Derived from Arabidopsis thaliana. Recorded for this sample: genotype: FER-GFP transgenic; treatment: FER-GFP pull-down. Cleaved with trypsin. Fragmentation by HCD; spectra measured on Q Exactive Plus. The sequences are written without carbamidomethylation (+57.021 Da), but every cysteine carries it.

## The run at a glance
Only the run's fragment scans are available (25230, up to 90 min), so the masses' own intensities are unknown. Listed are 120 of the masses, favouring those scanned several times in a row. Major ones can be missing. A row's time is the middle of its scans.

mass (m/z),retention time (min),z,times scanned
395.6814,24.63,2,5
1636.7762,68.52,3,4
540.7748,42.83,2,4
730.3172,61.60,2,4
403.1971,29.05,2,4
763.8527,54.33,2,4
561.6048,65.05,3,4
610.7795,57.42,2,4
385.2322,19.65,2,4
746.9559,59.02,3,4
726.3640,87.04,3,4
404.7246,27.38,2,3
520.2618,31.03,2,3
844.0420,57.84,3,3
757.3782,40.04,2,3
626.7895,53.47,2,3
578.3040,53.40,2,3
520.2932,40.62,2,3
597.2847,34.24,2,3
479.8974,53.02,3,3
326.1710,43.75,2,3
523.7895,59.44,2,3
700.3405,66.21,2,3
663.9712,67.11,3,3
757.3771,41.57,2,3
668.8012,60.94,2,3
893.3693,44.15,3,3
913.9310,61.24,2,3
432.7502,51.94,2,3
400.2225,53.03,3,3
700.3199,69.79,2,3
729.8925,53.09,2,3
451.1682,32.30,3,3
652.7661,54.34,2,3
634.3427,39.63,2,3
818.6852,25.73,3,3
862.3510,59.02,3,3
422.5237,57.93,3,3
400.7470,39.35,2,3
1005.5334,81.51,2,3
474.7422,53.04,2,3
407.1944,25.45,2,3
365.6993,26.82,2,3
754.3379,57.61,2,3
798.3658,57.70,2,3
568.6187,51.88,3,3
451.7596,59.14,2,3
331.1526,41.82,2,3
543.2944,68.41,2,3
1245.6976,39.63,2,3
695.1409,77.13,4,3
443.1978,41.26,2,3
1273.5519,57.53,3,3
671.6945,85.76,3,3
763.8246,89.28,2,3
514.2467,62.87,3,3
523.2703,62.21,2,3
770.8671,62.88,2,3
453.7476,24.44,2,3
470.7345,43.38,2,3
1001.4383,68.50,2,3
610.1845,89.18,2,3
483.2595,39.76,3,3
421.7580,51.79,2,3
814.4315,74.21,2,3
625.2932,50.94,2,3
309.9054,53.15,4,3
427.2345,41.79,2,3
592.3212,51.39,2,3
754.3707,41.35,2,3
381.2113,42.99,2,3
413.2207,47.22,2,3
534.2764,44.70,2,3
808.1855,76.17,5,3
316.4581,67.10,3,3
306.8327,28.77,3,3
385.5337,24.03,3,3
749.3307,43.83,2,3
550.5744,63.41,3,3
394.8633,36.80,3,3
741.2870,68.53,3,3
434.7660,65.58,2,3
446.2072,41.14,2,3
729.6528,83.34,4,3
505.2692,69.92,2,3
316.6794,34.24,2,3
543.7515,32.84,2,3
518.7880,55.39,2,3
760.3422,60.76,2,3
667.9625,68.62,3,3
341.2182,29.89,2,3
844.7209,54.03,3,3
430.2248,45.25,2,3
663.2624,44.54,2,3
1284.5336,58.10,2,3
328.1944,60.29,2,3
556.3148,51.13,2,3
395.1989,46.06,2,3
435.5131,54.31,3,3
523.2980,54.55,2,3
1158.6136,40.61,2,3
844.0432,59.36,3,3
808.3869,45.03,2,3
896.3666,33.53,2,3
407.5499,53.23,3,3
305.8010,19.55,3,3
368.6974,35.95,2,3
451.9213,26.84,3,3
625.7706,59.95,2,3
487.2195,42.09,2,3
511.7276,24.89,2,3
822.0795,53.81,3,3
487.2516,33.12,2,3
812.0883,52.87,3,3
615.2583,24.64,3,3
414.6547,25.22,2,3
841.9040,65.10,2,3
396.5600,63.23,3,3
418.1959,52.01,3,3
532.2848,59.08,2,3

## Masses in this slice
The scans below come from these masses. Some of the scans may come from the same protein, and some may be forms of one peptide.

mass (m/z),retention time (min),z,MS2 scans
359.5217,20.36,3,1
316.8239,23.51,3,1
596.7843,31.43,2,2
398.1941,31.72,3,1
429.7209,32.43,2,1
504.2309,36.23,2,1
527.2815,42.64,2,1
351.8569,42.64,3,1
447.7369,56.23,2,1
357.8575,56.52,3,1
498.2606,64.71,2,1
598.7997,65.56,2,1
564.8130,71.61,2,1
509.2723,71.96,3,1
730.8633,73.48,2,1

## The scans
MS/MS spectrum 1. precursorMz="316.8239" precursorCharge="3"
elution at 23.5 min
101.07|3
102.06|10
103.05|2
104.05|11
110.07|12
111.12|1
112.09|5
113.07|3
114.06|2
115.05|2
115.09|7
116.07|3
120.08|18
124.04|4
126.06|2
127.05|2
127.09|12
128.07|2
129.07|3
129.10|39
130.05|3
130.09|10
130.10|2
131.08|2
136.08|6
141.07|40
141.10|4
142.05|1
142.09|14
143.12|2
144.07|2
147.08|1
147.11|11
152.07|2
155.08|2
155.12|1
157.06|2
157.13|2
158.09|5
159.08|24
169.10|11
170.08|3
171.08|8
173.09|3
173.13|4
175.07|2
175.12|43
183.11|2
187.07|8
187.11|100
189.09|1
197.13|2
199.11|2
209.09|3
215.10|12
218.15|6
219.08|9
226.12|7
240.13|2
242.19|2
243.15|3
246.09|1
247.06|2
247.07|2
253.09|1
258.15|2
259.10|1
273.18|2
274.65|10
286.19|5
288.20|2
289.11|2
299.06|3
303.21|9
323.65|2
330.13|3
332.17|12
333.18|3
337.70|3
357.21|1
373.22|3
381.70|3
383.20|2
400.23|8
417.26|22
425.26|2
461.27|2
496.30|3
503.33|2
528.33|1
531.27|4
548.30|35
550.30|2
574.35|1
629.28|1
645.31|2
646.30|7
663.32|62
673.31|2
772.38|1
Possible peptides:
1. ADVDMNKR | 0.99
Fragment matches: y1 at 175.12; y2 at 303.21; y3 at 417.26; y4 at 548.30; y4^2 at 274.65; y5 at 663.32; y5^2 at 332.17; y6^2 at 381.70; b2 at 187.07; y1-NH3 at 158.09; y2-NH3 at 286.19; y3-NH3 at 400.23; y4-NH3 at 531.27; y5-H2O at 645.31; y5-NH3 at 646.30; y5-NH3^2 at 323.65; a2 at 159.08; a3 at 258.15; internal DVD at 330.13; immonium M at 104.05; immonium R-NH3 at 112.09

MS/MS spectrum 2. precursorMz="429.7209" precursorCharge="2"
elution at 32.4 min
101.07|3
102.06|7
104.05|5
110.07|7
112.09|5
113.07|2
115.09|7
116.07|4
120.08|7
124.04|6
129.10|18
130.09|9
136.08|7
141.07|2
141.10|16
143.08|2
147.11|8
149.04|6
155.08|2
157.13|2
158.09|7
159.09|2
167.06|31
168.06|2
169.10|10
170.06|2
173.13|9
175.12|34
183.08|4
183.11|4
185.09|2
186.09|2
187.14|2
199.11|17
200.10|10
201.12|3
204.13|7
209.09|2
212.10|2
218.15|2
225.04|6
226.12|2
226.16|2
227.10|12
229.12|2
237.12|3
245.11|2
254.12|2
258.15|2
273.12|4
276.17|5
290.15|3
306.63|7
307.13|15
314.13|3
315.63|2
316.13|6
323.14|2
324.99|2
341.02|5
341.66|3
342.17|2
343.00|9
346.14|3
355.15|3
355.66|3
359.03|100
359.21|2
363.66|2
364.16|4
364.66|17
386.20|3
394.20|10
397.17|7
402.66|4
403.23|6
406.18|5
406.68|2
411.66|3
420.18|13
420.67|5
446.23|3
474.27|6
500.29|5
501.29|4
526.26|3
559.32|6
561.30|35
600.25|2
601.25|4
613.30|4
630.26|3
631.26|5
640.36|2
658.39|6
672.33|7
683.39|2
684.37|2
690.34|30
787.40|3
Possible peptides:
1. APESALDR | 0.99
Fragment matches: y1 at 175.12; y2 at 290.15; y3 at 403.23; y4 at 474.27; y5 at 561.30; y6 at 690.34; y7 at 787.40; y7^2 at 394.20; b2 at 169.10; y1-NH3 at 158.09; y2-NH3 at 273.12; y3-NH3 at 386.20; y6-H2O at 672.33; a2 at 141.10; internal PES at 314.13; immonium E at 102.06; immonium R-NH3 at 112.09

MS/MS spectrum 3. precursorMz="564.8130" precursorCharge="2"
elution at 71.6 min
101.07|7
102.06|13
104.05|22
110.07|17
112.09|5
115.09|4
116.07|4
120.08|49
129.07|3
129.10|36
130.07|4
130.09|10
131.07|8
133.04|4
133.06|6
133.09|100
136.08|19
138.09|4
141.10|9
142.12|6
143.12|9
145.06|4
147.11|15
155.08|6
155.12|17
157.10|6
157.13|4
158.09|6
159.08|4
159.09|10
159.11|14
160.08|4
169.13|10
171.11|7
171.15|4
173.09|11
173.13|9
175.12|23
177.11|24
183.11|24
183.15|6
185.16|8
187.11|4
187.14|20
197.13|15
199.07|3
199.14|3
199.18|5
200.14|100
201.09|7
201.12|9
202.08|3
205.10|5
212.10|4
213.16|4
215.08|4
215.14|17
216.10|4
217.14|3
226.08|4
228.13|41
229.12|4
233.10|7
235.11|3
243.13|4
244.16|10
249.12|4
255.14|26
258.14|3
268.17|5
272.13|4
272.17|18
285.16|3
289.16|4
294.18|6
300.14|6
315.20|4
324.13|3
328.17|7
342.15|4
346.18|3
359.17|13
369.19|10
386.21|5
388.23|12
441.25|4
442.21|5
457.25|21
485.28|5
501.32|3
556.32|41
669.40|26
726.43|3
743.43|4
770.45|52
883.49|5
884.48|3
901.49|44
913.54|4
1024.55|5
Possible peptides:
1. NLMTIVANPR | 0.99
Fragment matches: y1 at 175.12; y2 at 272.17; y3 at 386.21; y4 at 457.25; y5 at 556.32; y6 at 669.40; y7 at 770.45; y8 at 901.49; b2 at 228.13; b3 at 359.17; y1-NH3 at 158.09; y2-NH3 at 255.14; y3-NH3 at 369.19; y8-H2O at 883.49; b3-NH3 at 342.15; b4-H2O at 442.21; a2 at 200.14; internal VAN at 285.16; internal LMT-H2O at 328.17; internal LMT at 346.18; immonium M at 104.05; immonium R-NH3 at 112.09

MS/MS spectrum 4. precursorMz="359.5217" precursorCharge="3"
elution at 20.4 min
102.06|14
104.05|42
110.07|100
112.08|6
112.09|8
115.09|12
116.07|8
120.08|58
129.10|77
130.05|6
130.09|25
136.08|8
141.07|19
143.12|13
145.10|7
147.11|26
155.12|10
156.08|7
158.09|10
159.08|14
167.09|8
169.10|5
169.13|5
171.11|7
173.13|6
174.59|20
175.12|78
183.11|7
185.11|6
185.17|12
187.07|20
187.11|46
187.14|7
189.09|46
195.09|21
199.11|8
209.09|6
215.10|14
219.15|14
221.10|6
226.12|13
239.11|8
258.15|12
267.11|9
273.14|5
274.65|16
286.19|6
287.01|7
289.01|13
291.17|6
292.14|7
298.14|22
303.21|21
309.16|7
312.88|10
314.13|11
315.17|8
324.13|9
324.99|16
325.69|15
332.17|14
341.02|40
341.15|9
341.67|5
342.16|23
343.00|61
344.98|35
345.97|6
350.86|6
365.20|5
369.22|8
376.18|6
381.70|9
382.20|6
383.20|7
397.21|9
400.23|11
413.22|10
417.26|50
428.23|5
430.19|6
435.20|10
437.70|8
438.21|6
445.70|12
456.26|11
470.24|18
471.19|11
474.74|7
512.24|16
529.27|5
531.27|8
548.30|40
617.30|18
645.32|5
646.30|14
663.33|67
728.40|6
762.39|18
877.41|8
Relative to scan 1, the neutral mass is about 128.09 Da heavier. Recurring here: scan 1's y1, y2, y3, y4, y4^2, y5, y5^2 and y6^2. Moved by the same mass: that scan's b2 to 315.17 (b3 here).
Possible peptides:
1. KADVDMNKR | 0.99
Fragment matches: y1 at 175.12; y2 at 303.21; y3 at 417.26; y4 at 548.30; y4^2 at 274.65; y5 at 663.33; y5^2 at 332.17; y6 at 762.39; y6^2 at 381.70; y7 at 877.41; y8^2 at 474.74; b3 at 315.17; b5 at 529.27; y1-NH3 at 158.09; y2-NH3 at 286.19; y3-NH3 at 400.23; y4-NH3 at 531.27; y5-H2O at 645.32; y5-NH3 at 646.30; b2-NH3 at 183.11; b3-NH3 at 298.14; b4-NH3 at 397.21; b4-NH3^2 at 199.11; b5-NH3 at 512.24; immonium M at 104.05; immonium R-NH3 at 112.09

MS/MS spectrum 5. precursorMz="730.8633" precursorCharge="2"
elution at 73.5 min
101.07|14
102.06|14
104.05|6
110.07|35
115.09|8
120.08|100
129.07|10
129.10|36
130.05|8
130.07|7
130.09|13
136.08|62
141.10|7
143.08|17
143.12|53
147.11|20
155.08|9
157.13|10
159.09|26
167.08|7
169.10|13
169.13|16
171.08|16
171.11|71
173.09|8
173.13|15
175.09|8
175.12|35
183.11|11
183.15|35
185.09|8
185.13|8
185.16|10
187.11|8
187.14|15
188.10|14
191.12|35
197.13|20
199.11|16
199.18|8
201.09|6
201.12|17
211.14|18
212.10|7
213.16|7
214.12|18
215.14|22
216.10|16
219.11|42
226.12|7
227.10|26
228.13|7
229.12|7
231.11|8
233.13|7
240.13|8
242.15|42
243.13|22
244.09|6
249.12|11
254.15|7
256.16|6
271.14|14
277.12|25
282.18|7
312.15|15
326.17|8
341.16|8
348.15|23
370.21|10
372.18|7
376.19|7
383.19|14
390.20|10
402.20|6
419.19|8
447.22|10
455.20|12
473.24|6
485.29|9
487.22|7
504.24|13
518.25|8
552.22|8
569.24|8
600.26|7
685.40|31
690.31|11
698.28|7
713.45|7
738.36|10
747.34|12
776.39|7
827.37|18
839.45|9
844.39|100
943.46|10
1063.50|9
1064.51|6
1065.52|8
Possible peptides:
1. AVAFEVPGWNNEK | 0.99
Fragment matches: y1 at 147.11; y3 at 390.20; y4 at 504.24; y5 at 690.31; y6 at 747.34; y7 at 844.39; y8 at 943.46; b2 at 171.11; b3 at 242.15; y1-H2O at 129.10; y1-NH3 at 130.09; y4-NH3 at 487.22; y7-NH3 at 827.37; a2 at 143.12; internal VPG at 254.15; internal EVP at 326.17; internal AFE at 348.15; internal FEV at 376.19; internal EVPG at 383.19; internal VAFE at 447.22; internal PGWN at 455.20; internal FEVP at 473.24; internal PGWNN at 569.24; internal PGWNNE at 698.28; immonium E at 102.06; immonium F at 120.08; immonium W at 159.09

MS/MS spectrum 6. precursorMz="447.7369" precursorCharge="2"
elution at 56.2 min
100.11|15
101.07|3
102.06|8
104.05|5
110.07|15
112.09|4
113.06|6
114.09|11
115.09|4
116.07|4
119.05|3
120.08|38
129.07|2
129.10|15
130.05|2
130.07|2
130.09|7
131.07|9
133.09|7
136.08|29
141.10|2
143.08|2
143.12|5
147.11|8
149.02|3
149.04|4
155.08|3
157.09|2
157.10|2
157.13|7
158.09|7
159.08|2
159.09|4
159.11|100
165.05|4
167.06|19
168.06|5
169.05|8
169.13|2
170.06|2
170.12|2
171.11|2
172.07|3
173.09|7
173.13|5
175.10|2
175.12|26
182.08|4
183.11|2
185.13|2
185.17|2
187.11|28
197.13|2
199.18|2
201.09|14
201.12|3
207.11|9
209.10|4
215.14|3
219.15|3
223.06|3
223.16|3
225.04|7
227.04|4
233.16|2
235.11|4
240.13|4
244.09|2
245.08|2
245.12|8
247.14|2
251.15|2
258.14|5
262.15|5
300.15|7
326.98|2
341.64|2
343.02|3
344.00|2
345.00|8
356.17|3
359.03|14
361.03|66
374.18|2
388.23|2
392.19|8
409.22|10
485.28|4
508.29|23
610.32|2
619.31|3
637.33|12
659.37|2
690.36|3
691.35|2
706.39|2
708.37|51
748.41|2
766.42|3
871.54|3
Possible peptides:
1. SVAEVFSR | 0.99
Fragment matches: y1 at 175.12; y2 at 262.15; y3 at 409.22; y4 at 508.29; y5 at 637.33; y6 at 708.37; b2 at 187.11; b3 at 258.14; y1-NH3 at 158.09; y2-NH3 at 245.12; y3-NH3 at 392.19; y5-H2O at 619.31; y6-H2O at 690.36; y6-NH3 at 691.35; b3-H2O at 240.13; a2 at 159.11; internal VA-CO at 143.12; internal VA at 171.11; internal AE-CO at 173.09; internal AE at 201.09; internal FS-CO at 207.11; internal VF-CO at 219.15; internal FS at 235.11; internal VF at 247.14; internal VAE at 300.15; immonium E at 102.06; immonium R-NH3 at 112.09; immonium F at 120.08

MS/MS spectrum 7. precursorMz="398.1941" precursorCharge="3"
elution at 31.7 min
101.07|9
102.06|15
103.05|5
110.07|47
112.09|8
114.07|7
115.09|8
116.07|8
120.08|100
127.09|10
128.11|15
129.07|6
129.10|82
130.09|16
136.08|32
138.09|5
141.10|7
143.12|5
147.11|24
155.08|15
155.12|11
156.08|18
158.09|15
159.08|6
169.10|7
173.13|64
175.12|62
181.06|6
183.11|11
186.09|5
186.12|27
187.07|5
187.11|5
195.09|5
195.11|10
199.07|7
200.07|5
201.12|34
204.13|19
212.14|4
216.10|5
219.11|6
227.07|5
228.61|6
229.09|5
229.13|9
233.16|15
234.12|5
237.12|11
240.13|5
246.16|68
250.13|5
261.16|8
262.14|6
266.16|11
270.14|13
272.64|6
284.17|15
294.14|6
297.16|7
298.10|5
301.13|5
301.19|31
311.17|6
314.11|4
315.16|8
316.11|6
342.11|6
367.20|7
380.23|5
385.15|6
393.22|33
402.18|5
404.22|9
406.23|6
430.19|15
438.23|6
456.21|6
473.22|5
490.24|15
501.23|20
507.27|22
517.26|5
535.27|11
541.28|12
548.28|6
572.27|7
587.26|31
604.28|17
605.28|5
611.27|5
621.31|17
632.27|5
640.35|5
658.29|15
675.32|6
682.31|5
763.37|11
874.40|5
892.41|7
Possible peptides:
1. GKEDAANNFAR | 0.99
Fragment matches: y1 at 175.12; y2 at 246.16; y3 at 393.22; y4 at 507.27; y5 at 621.31; b2 at 186.12; b3 at 315.16; b4 at 430.19; b5 at 501.23; b6 at 572.27; y1-NH3 at 158.09; y2-NH3 at 229.13; y4-NH3 at 490.24; y5-NH3 at 604.28; y6-NH3 at 675.32; b2-NH3 at 169.10; b3-H2O at 297.16; internal EDA-H2O at 298.10; internal EDA at 316.11; immonium E at 102.06; immonium R-NH3 at 112.09; immonium F at 120.08

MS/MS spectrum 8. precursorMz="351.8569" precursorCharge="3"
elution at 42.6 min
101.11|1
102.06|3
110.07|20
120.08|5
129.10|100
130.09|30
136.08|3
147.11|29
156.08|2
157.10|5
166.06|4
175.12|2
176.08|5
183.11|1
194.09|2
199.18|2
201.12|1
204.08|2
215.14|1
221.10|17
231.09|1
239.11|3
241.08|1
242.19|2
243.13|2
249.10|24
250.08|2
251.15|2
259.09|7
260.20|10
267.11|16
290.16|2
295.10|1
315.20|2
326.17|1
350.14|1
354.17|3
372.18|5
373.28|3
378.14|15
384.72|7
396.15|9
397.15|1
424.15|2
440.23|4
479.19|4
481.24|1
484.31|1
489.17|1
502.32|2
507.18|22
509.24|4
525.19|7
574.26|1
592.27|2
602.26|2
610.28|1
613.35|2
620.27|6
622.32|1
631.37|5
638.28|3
Possible peptides:
1. GVEHEELLK | 0.99
Fragment matches: y1 at 147.11; y2 at 260.20; y3 at 373.28; y4 at 502.32; y5 at 631.37; y6^2 at 384.72; b2 at 157.10; y1-NH3 at 130.09; y2-H2O at 242.19; y4-H2O at 484.31; y5-H2O at 613.35; y7-H2O^2 at 440.23; a2 at 129.10; internal EL-CO at 215.14; internal EH-CO at 239.11; internal EE-H2O at 241.08; internal EL at 243.13; internal EH-H2O at 249.10; internal EE at 259.09; internal EH at 267.11; internal EEL-H2O at 354.17; internal EEL at 372.18; internal EHE-H2O at 378.14; internal EHE at 396.15; internal HEEL at 509.24; internal EHEE at 525.19; immonium K at 101.11; immonium E at 102.06; immonium H at 110.07

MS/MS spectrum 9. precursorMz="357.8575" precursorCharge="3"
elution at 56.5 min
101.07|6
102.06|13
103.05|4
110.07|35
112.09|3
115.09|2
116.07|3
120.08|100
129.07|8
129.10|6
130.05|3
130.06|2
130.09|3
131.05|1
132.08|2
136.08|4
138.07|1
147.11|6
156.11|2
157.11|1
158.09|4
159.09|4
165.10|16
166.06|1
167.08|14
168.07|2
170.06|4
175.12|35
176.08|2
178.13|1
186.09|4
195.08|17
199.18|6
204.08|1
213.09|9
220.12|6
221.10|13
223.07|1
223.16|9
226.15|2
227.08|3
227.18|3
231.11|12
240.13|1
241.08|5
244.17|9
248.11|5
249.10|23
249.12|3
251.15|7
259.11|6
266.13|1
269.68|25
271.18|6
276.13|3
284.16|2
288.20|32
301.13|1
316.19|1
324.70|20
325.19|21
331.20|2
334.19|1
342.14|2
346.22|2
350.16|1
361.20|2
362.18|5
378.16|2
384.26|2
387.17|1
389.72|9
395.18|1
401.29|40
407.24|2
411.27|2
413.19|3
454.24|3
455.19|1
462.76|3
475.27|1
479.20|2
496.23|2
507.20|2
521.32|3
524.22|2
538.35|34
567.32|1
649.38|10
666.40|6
Possible peptides:
1. EEFQHILR | 0.99
Fragment matches: y1 at 175.12; y2 at 288.20; y3 at 401.29; y4 at 538.35; y4^2 at 269.68; y5 at 666.40; y6^2 at 407.24; y1-H2O at 157.11; y1-NH3 at 158.09; y2-NH3 at 271.18; y3-NH3 at 384.26; y4-NH3 at 521.32; y5-NH3 at 649.38; y5-NH3^2 at 325.19; y7-H2O^2 at 462.76; b2-H2O at 241.08; a1 at 102.06; internal IL-CO at 199.18; internal HI-CO at 223.16; internal IL at 227.18; internal HI at 251.15; internal QH at 266.13; internal FQ at 276.13; internal FQH at 413.19; immonium Q at 101.07; immonium H at 110.07; immonium R-NH3 at 112.09; immonium F at 120.08

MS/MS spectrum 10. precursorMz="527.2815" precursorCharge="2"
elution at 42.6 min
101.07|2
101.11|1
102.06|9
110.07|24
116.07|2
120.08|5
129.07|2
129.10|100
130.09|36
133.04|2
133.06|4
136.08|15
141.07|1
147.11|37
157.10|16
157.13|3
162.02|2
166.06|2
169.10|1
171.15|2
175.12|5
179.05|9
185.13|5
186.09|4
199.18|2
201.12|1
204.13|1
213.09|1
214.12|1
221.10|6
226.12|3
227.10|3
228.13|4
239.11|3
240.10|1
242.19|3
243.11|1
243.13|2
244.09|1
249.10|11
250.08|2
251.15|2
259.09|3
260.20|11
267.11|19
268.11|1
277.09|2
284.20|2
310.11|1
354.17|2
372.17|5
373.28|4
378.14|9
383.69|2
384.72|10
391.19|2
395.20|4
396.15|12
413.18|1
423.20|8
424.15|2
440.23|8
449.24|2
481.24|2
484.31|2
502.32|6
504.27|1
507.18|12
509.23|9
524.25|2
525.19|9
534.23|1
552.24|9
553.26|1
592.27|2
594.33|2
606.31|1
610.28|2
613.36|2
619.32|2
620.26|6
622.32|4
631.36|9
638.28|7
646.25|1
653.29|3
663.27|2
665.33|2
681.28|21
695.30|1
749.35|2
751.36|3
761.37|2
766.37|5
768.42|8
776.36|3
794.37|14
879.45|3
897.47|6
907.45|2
Same neutral mass as scan 8, at another charge and at about the same time. Recurring here: that scan's b2, y1, y2, y3, y4, y5 and y6^2.
Possible peptides:
1. GVEHEELLK | 0.99
Fragment matches: y1 at 147.11; y2 at 260.20; y3 at 373.28; y4 at 502.32; y5 at 631.36; y6 at 768.42; y6^2 at 384.72; y7 at 897.47; y7^2 at 449.24; b2 at 157.10; b4 at 423.20; b5 at 552.24; b6 at 681.28; b7 at 794.37; b8 at 907.45; y1-NH3 at 130.09; y2-H2O at 242.19; y4-H2O at 484.31; y5-H2O at 613.36; y7-H2O at 879.45; y7-H2O^2 at 440.23; b5-H2O at 534.23; b6-H2O at 663.27; b7-H2O at 776.36; a2 at 129.10; a4 at 395.20; a5 at 524.25; a6 at 653.29; a7 at 766.37; internal EH-CO at 239.11; internal EL at 243.13; internal EH-H2O at 249.10; internal EE at 259.09; internal EH at 267.11; internal EEL-H2O at 354.17; internal EEL at 372.17; internal EHE-H2O at 378.14; internal EHE at 396.15; internal HEEL at 509.23; internal EHEE at 525.19; immonium K at 101.11; immonium E at 102.06; immonium H at 110.07

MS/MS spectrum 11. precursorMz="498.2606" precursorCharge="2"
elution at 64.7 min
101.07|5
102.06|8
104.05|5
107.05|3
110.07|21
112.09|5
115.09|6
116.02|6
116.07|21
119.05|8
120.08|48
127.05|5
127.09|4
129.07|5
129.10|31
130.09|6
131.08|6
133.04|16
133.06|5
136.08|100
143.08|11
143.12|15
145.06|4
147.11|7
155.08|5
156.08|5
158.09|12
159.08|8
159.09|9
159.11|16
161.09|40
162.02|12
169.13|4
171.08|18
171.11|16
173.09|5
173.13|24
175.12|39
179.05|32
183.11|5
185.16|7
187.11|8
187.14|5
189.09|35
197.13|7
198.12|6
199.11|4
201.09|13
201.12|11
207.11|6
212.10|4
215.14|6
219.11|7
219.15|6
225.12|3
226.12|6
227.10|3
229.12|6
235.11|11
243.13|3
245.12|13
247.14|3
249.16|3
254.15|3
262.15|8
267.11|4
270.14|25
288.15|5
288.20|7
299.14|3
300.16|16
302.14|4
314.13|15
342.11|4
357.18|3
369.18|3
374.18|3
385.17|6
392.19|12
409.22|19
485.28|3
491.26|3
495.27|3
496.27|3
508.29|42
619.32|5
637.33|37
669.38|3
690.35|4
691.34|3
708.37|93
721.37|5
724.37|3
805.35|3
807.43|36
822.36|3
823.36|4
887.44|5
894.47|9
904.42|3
Against scan 6, this peptide measures about 101.05 Da heavier. Shared peaks include that scan's y1, y2, y3, y4, y5 and y6. Moved by the same mass: scan 6's b2 to 288.15 (b3 here).
Possible peptides:
1. TSVAEVFSR | 0.99
Fragment matches: y1 at 175.12; y2 at 262.15; y3 at 409.22; y4 at 508.29; y5 at 637.33; y6 at 708.37; y7 at 807.43; y8 at 894.47; b2 at 189.09; b3 at 288.15; y1-NH3 at 158.09; y2-NH3 at 245.12; y3-NH3 at 392.19; y4-NH3 at 491.26; y5-H2O at 619.32; y6-H2O at 690.35; y6-NH3 at 691.34; b2-H2O at 171.08; b3-H2O at 270.14; a2 at 161.09; internal VA-CO at 143.12; internal SV-CO at 159.11; internal VA at 171.11; internal AE-CO at 173.09; internal SV at 187.11; internal AE at 201.09; internal EV-CO at 201.12; internal FS-CO at 207.11; internal VF-CO at 219.15; internal EV at 229.12; internal FS at 235.11; internal VF at 247.14; internal VAE at 300.16; immonium E at 102.06; immonium R-NH3 at 112.09; immonium F at 120.08

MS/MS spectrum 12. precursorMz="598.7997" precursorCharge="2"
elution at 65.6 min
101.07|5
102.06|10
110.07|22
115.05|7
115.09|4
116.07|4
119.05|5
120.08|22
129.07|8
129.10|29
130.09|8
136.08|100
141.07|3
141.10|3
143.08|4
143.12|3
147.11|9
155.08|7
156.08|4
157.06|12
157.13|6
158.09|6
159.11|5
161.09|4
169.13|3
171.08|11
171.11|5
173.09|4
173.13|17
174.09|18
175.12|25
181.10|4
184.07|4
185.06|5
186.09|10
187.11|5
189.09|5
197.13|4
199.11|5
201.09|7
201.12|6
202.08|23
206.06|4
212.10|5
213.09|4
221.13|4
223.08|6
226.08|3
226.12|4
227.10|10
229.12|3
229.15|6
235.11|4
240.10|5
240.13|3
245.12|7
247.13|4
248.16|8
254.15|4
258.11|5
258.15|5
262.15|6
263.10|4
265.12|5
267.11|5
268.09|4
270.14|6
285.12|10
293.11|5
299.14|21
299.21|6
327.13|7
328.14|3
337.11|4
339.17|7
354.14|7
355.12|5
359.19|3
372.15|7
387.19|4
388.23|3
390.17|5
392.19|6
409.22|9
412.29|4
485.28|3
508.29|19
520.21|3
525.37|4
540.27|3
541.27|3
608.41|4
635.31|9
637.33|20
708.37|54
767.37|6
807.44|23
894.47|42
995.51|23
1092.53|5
Relative to scan 11, this peptide measures about 201.08 Da heavier. The peaks in common include scan 11's y1, y2, y3, y4, y5, y6, y7 and y8. Moved by the same mass: scan 11's b2 to 390.17 (b4 here).
Possible peptides:
1. NSTSVAEVFSR | 0.99
Fragment matches: y1 at 175.12; y2 at 262.15; y3 at 409.22; y4 at 508.29; y5 at 637.33; y6 at 708.37; y7 at 807.44; y8 at 894.47; y9 at 995.51; b2 at 202.08; b4 at 390.17; y1-NH3 at 158.09; y2-NH3 at 245.12; y3-NH3 at 392.19; b2-H2O at 184.07; b2-NH3 at 185.06; b3-H2O at 285.12; b4-H2O at 372.15; a2 at 174.09; internal SVA-H2O at 240.13; internal SVA at 258.15; internal TSVA at 359.19; internal SVAE at 387.19; immonium E at 102.06; immonium F at 120.08

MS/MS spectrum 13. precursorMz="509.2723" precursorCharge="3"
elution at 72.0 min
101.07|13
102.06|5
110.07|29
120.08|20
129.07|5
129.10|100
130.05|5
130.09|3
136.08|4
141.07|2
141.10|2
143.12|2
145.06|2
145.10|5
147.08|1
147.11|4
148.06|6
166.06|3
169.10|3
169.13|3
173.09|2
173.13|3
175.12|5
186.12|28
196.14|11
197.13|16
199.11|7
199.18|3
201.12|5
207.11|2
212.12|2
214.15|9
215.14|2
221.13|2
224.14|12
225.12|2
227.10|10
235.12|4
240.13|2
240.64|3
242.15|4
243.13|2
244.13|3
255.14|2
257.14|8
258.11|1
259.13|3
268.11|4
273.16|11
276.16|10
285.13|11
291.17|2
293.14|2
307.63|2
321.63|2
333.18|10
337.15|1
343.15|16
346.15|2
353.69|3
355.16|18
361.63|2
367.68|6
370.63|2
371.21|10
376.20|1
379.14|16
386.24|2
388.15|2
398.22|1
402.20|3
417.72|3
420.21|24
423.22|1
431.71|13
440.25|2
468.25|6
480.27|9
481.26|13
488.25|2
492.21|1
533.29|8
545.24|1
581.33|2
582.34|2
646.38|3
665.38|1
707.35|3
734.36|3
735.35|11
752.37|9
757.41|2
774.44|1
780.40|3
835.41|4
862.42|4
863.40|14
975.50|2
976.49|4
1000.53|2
Possible peptides:
1. QLFHPEQLISGKE | 0.99
Fragment matches: y1 at 148.06; y2 at 276.16; y3 at 333.18; y4 at 420.21; y5 at 533.29; y6 at 646.38; y7 at 774.44; y9 at 1000.53; b2 at 242.15; b6 at 752.37; y1-H2O at 130.05; y2-NH3 at 259.13; y4-H2O at 402.20; y7-NH3 at 757.41; b2-H2O at 224.14; b2-NH3 at 225.12; b3-H2O at 371.21; b6-H2O at 734.36; b6-NH3 at 735.35; b6-H2O^2 at 367.68; b7-H2O at 862.42; b7-NH3 at 863.40; b7-H2O^2 at 431.71; b8-H2O at 975.50; b8-NH3 at 976.49; b8-H2O^2 at 488.25; a1 at 101.07; a2 at 214.15; internal SGK at 273.16; internal PEQ-H2O at 337.15; internal PEQ at 355.16; internal ISGK at 386.24; internal LFH at 398.22; internal PEQL at 468.25; internal PEQLI at 581.33; immonium E at 102.06; immonium H at 110.07; immonium F at 120.08

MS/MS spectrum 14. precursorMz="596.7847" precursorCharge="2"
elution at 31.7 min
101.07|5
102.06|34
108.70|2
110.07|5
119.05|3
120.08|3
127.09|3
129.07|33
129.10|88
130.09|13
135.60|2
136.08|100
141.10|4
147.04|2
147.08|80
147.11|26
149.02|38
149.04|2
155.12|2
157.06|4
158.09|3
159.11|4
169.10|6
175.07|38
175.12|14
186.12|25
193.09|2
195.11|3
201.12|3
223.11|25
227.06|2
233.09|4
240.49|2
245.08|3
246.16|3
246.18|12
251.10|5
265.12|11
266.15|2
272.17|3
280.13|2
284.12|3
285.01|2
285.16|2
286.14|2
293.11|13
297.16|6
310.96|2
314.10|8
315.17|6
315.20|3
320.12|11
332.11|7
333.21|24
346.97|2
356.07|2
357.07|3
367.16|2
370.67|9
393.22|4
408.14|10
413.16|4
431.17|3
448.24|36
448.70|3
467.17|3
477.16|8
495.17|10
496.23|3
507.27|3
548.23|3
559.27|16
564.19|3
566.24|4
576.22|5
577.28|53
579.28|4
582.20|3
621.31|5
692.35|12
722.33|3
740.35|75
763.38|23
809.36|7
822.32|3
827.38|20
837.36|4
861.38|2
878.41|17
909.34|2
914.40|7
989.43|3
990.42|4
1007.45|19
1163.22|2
Same neutral mass as scan 7, at another charge and at about the same time. The peaks in common include scan 7's b2, b3, y1, y2, y3, y4 and y5.
Possible peptides:
1. GKEDAANNFAR | 0.90
Fragment matches: y1 at 175.12; y2 at 246.16; y3 at 393.22; y4 at 507.27; y5 at 621.31; y6 at 692.35; y7 at 763.38; y8 at 878.41; y9 at 1007.45; b2 at 186.12; b3 at 315.17; y1-NH3 at 158.09; y8-NH3 at 861.38; y9-H2O at 989.43; y9-NH3 at 990.42; y10-H2O^2 at 559.27; b2-NH3 at 169.10; b3-H2O at 297.16; b4-NH3 at 413.16; immonium E at 102.06; immonium F at 120.08

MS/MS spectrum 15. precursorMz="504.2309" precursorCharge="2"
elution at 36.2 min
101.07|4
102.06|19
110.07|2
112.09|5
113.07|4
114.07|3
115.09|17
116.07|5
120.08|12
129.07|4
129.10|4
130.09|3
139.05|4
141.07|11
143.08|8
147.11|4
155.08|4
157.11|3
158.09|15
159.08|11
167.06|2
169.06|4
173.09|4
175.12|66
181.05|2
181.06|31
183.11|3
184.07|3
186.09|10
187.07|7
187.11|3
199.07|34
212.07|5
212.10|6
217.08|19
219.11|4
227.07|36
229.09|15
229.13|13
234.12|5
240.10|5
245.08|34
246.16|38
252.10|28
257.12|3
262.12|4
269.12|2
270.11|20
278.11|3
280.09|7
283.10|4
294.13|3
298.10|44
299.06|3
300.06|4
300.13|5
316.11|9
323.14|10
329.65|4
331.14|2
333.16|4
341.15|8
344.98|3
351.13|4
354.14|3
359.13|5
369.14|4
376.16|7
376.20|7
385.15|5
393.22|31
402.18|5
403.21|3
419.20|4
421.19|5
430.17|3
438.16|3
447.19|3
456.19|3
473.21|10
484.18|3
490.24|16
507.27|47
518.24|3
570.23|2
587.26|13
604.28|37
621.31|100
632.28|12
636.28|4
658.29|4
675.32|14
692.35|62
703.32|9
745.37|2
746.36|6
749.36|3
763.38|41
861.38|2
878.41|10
Relative to scan 14, this peptide measures about 185.11 Da lighter. Recurring here: scan 14's y1, y2, y3, y4, y5, y6, y7 and y8.
Possible peptides:
1. EDAANNFAR | 0.99
Fragment matches: y1 at 175.12; y2 at 246.16; y3 at 393.22; y4 at 507.27; y5 at 621.31; y6 at 692.35; y7 at 763.38; y8 at 878.41; b2 at 245.08; b3 at 316.11; y1-H2O at 157.11; y1-NH3 at 158.09; y2-NH3 at 229.13; y4-NH3 at 490.24; y5-NH3 at 604.28; y6-NH3 at 675.32; y7-NH3 at 746.36; y8-NH3 at 861.38; b2-H2O at 227.07; b3-H2O at 298.10; b4-H2O at 369.14; a1 at 102.06; a2 at 217.08; internal AA-CO at 115.09; internal AA at 143.08; internal DA-CO at 159.08; internal AN at 186.09; internal DA at 187.07; internal FA at 219.11; internal NN at 229.09; internal NF-CO at 234.12; internal AAN at 257.12; internal NF at 262.12; internal ANN at 300.13; internal NFA at 333.16; internal NNF at 376.16; immonium R-NH3 at 112.09; immonium F at 120.08

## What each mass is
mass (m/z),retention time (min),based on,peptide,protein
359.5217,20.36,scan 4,KADVDMNKR,RPS18A
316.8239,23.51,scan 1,ADVDMNKR,RPS18A
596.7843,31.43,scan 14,GKEDAANNFAR,TUBA2 (or a close relative)
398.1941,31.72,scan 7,GKEDAANNFAR,TUBA2 (or a close relative)
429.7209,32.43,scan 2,APESALDR,MPPalpha1
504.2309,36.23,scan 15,EDAANNFAR,TUBA2 (or a close relative)
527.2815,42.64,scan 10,GVEHEELLK,MPPalpha1
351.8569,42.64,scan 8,GVEHEELLK,MPPalpha1
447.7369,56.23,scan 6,SVAEVFSR,TUBA2 (or a close relative)
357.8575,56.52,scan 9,EEFQHILR,RPS18A
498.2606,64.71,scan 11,TSVAEVFSR,TUBA2 (or a close relative)
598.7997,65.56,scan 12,NSTSVAEVFSR,TUBA2 (or a close relative)
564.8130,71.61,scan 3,NLMTIVANPR,RPS18A
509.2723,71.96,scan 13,QLFHPEQLISGKE,TUBA2 (or a close relative)
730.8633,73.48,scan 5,AVAFEVPGWNNEK,MPPalpha1

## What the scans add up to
- Scans 1, 3, 4 and 9: 4 peptides of Small ribosomal subunit protein uS13z/uS13y/uS13x (RPS18A, P34788). These scans cover residues 7-14, 47-55 and 66-75 of its 152 residues.
- Scans 2, 5, 8 and 10: 3 peptides of Probable mitochondrial-processing peptidase subunit alpha-1, mitochondrial (MPPalpha1, Q9ZU25). These scans cover residues 232-239, 264-272 and 311-323 of its 503 residues.
- Scans 6, 7, 11, 12, 13, 14 and 15: 6 peptides of Tubulin alpha-2 chain (TUBA2, B9DGT7). These scans cover residues 85-105 and 380-390 of its 450 residues. Each could also come from a close relative.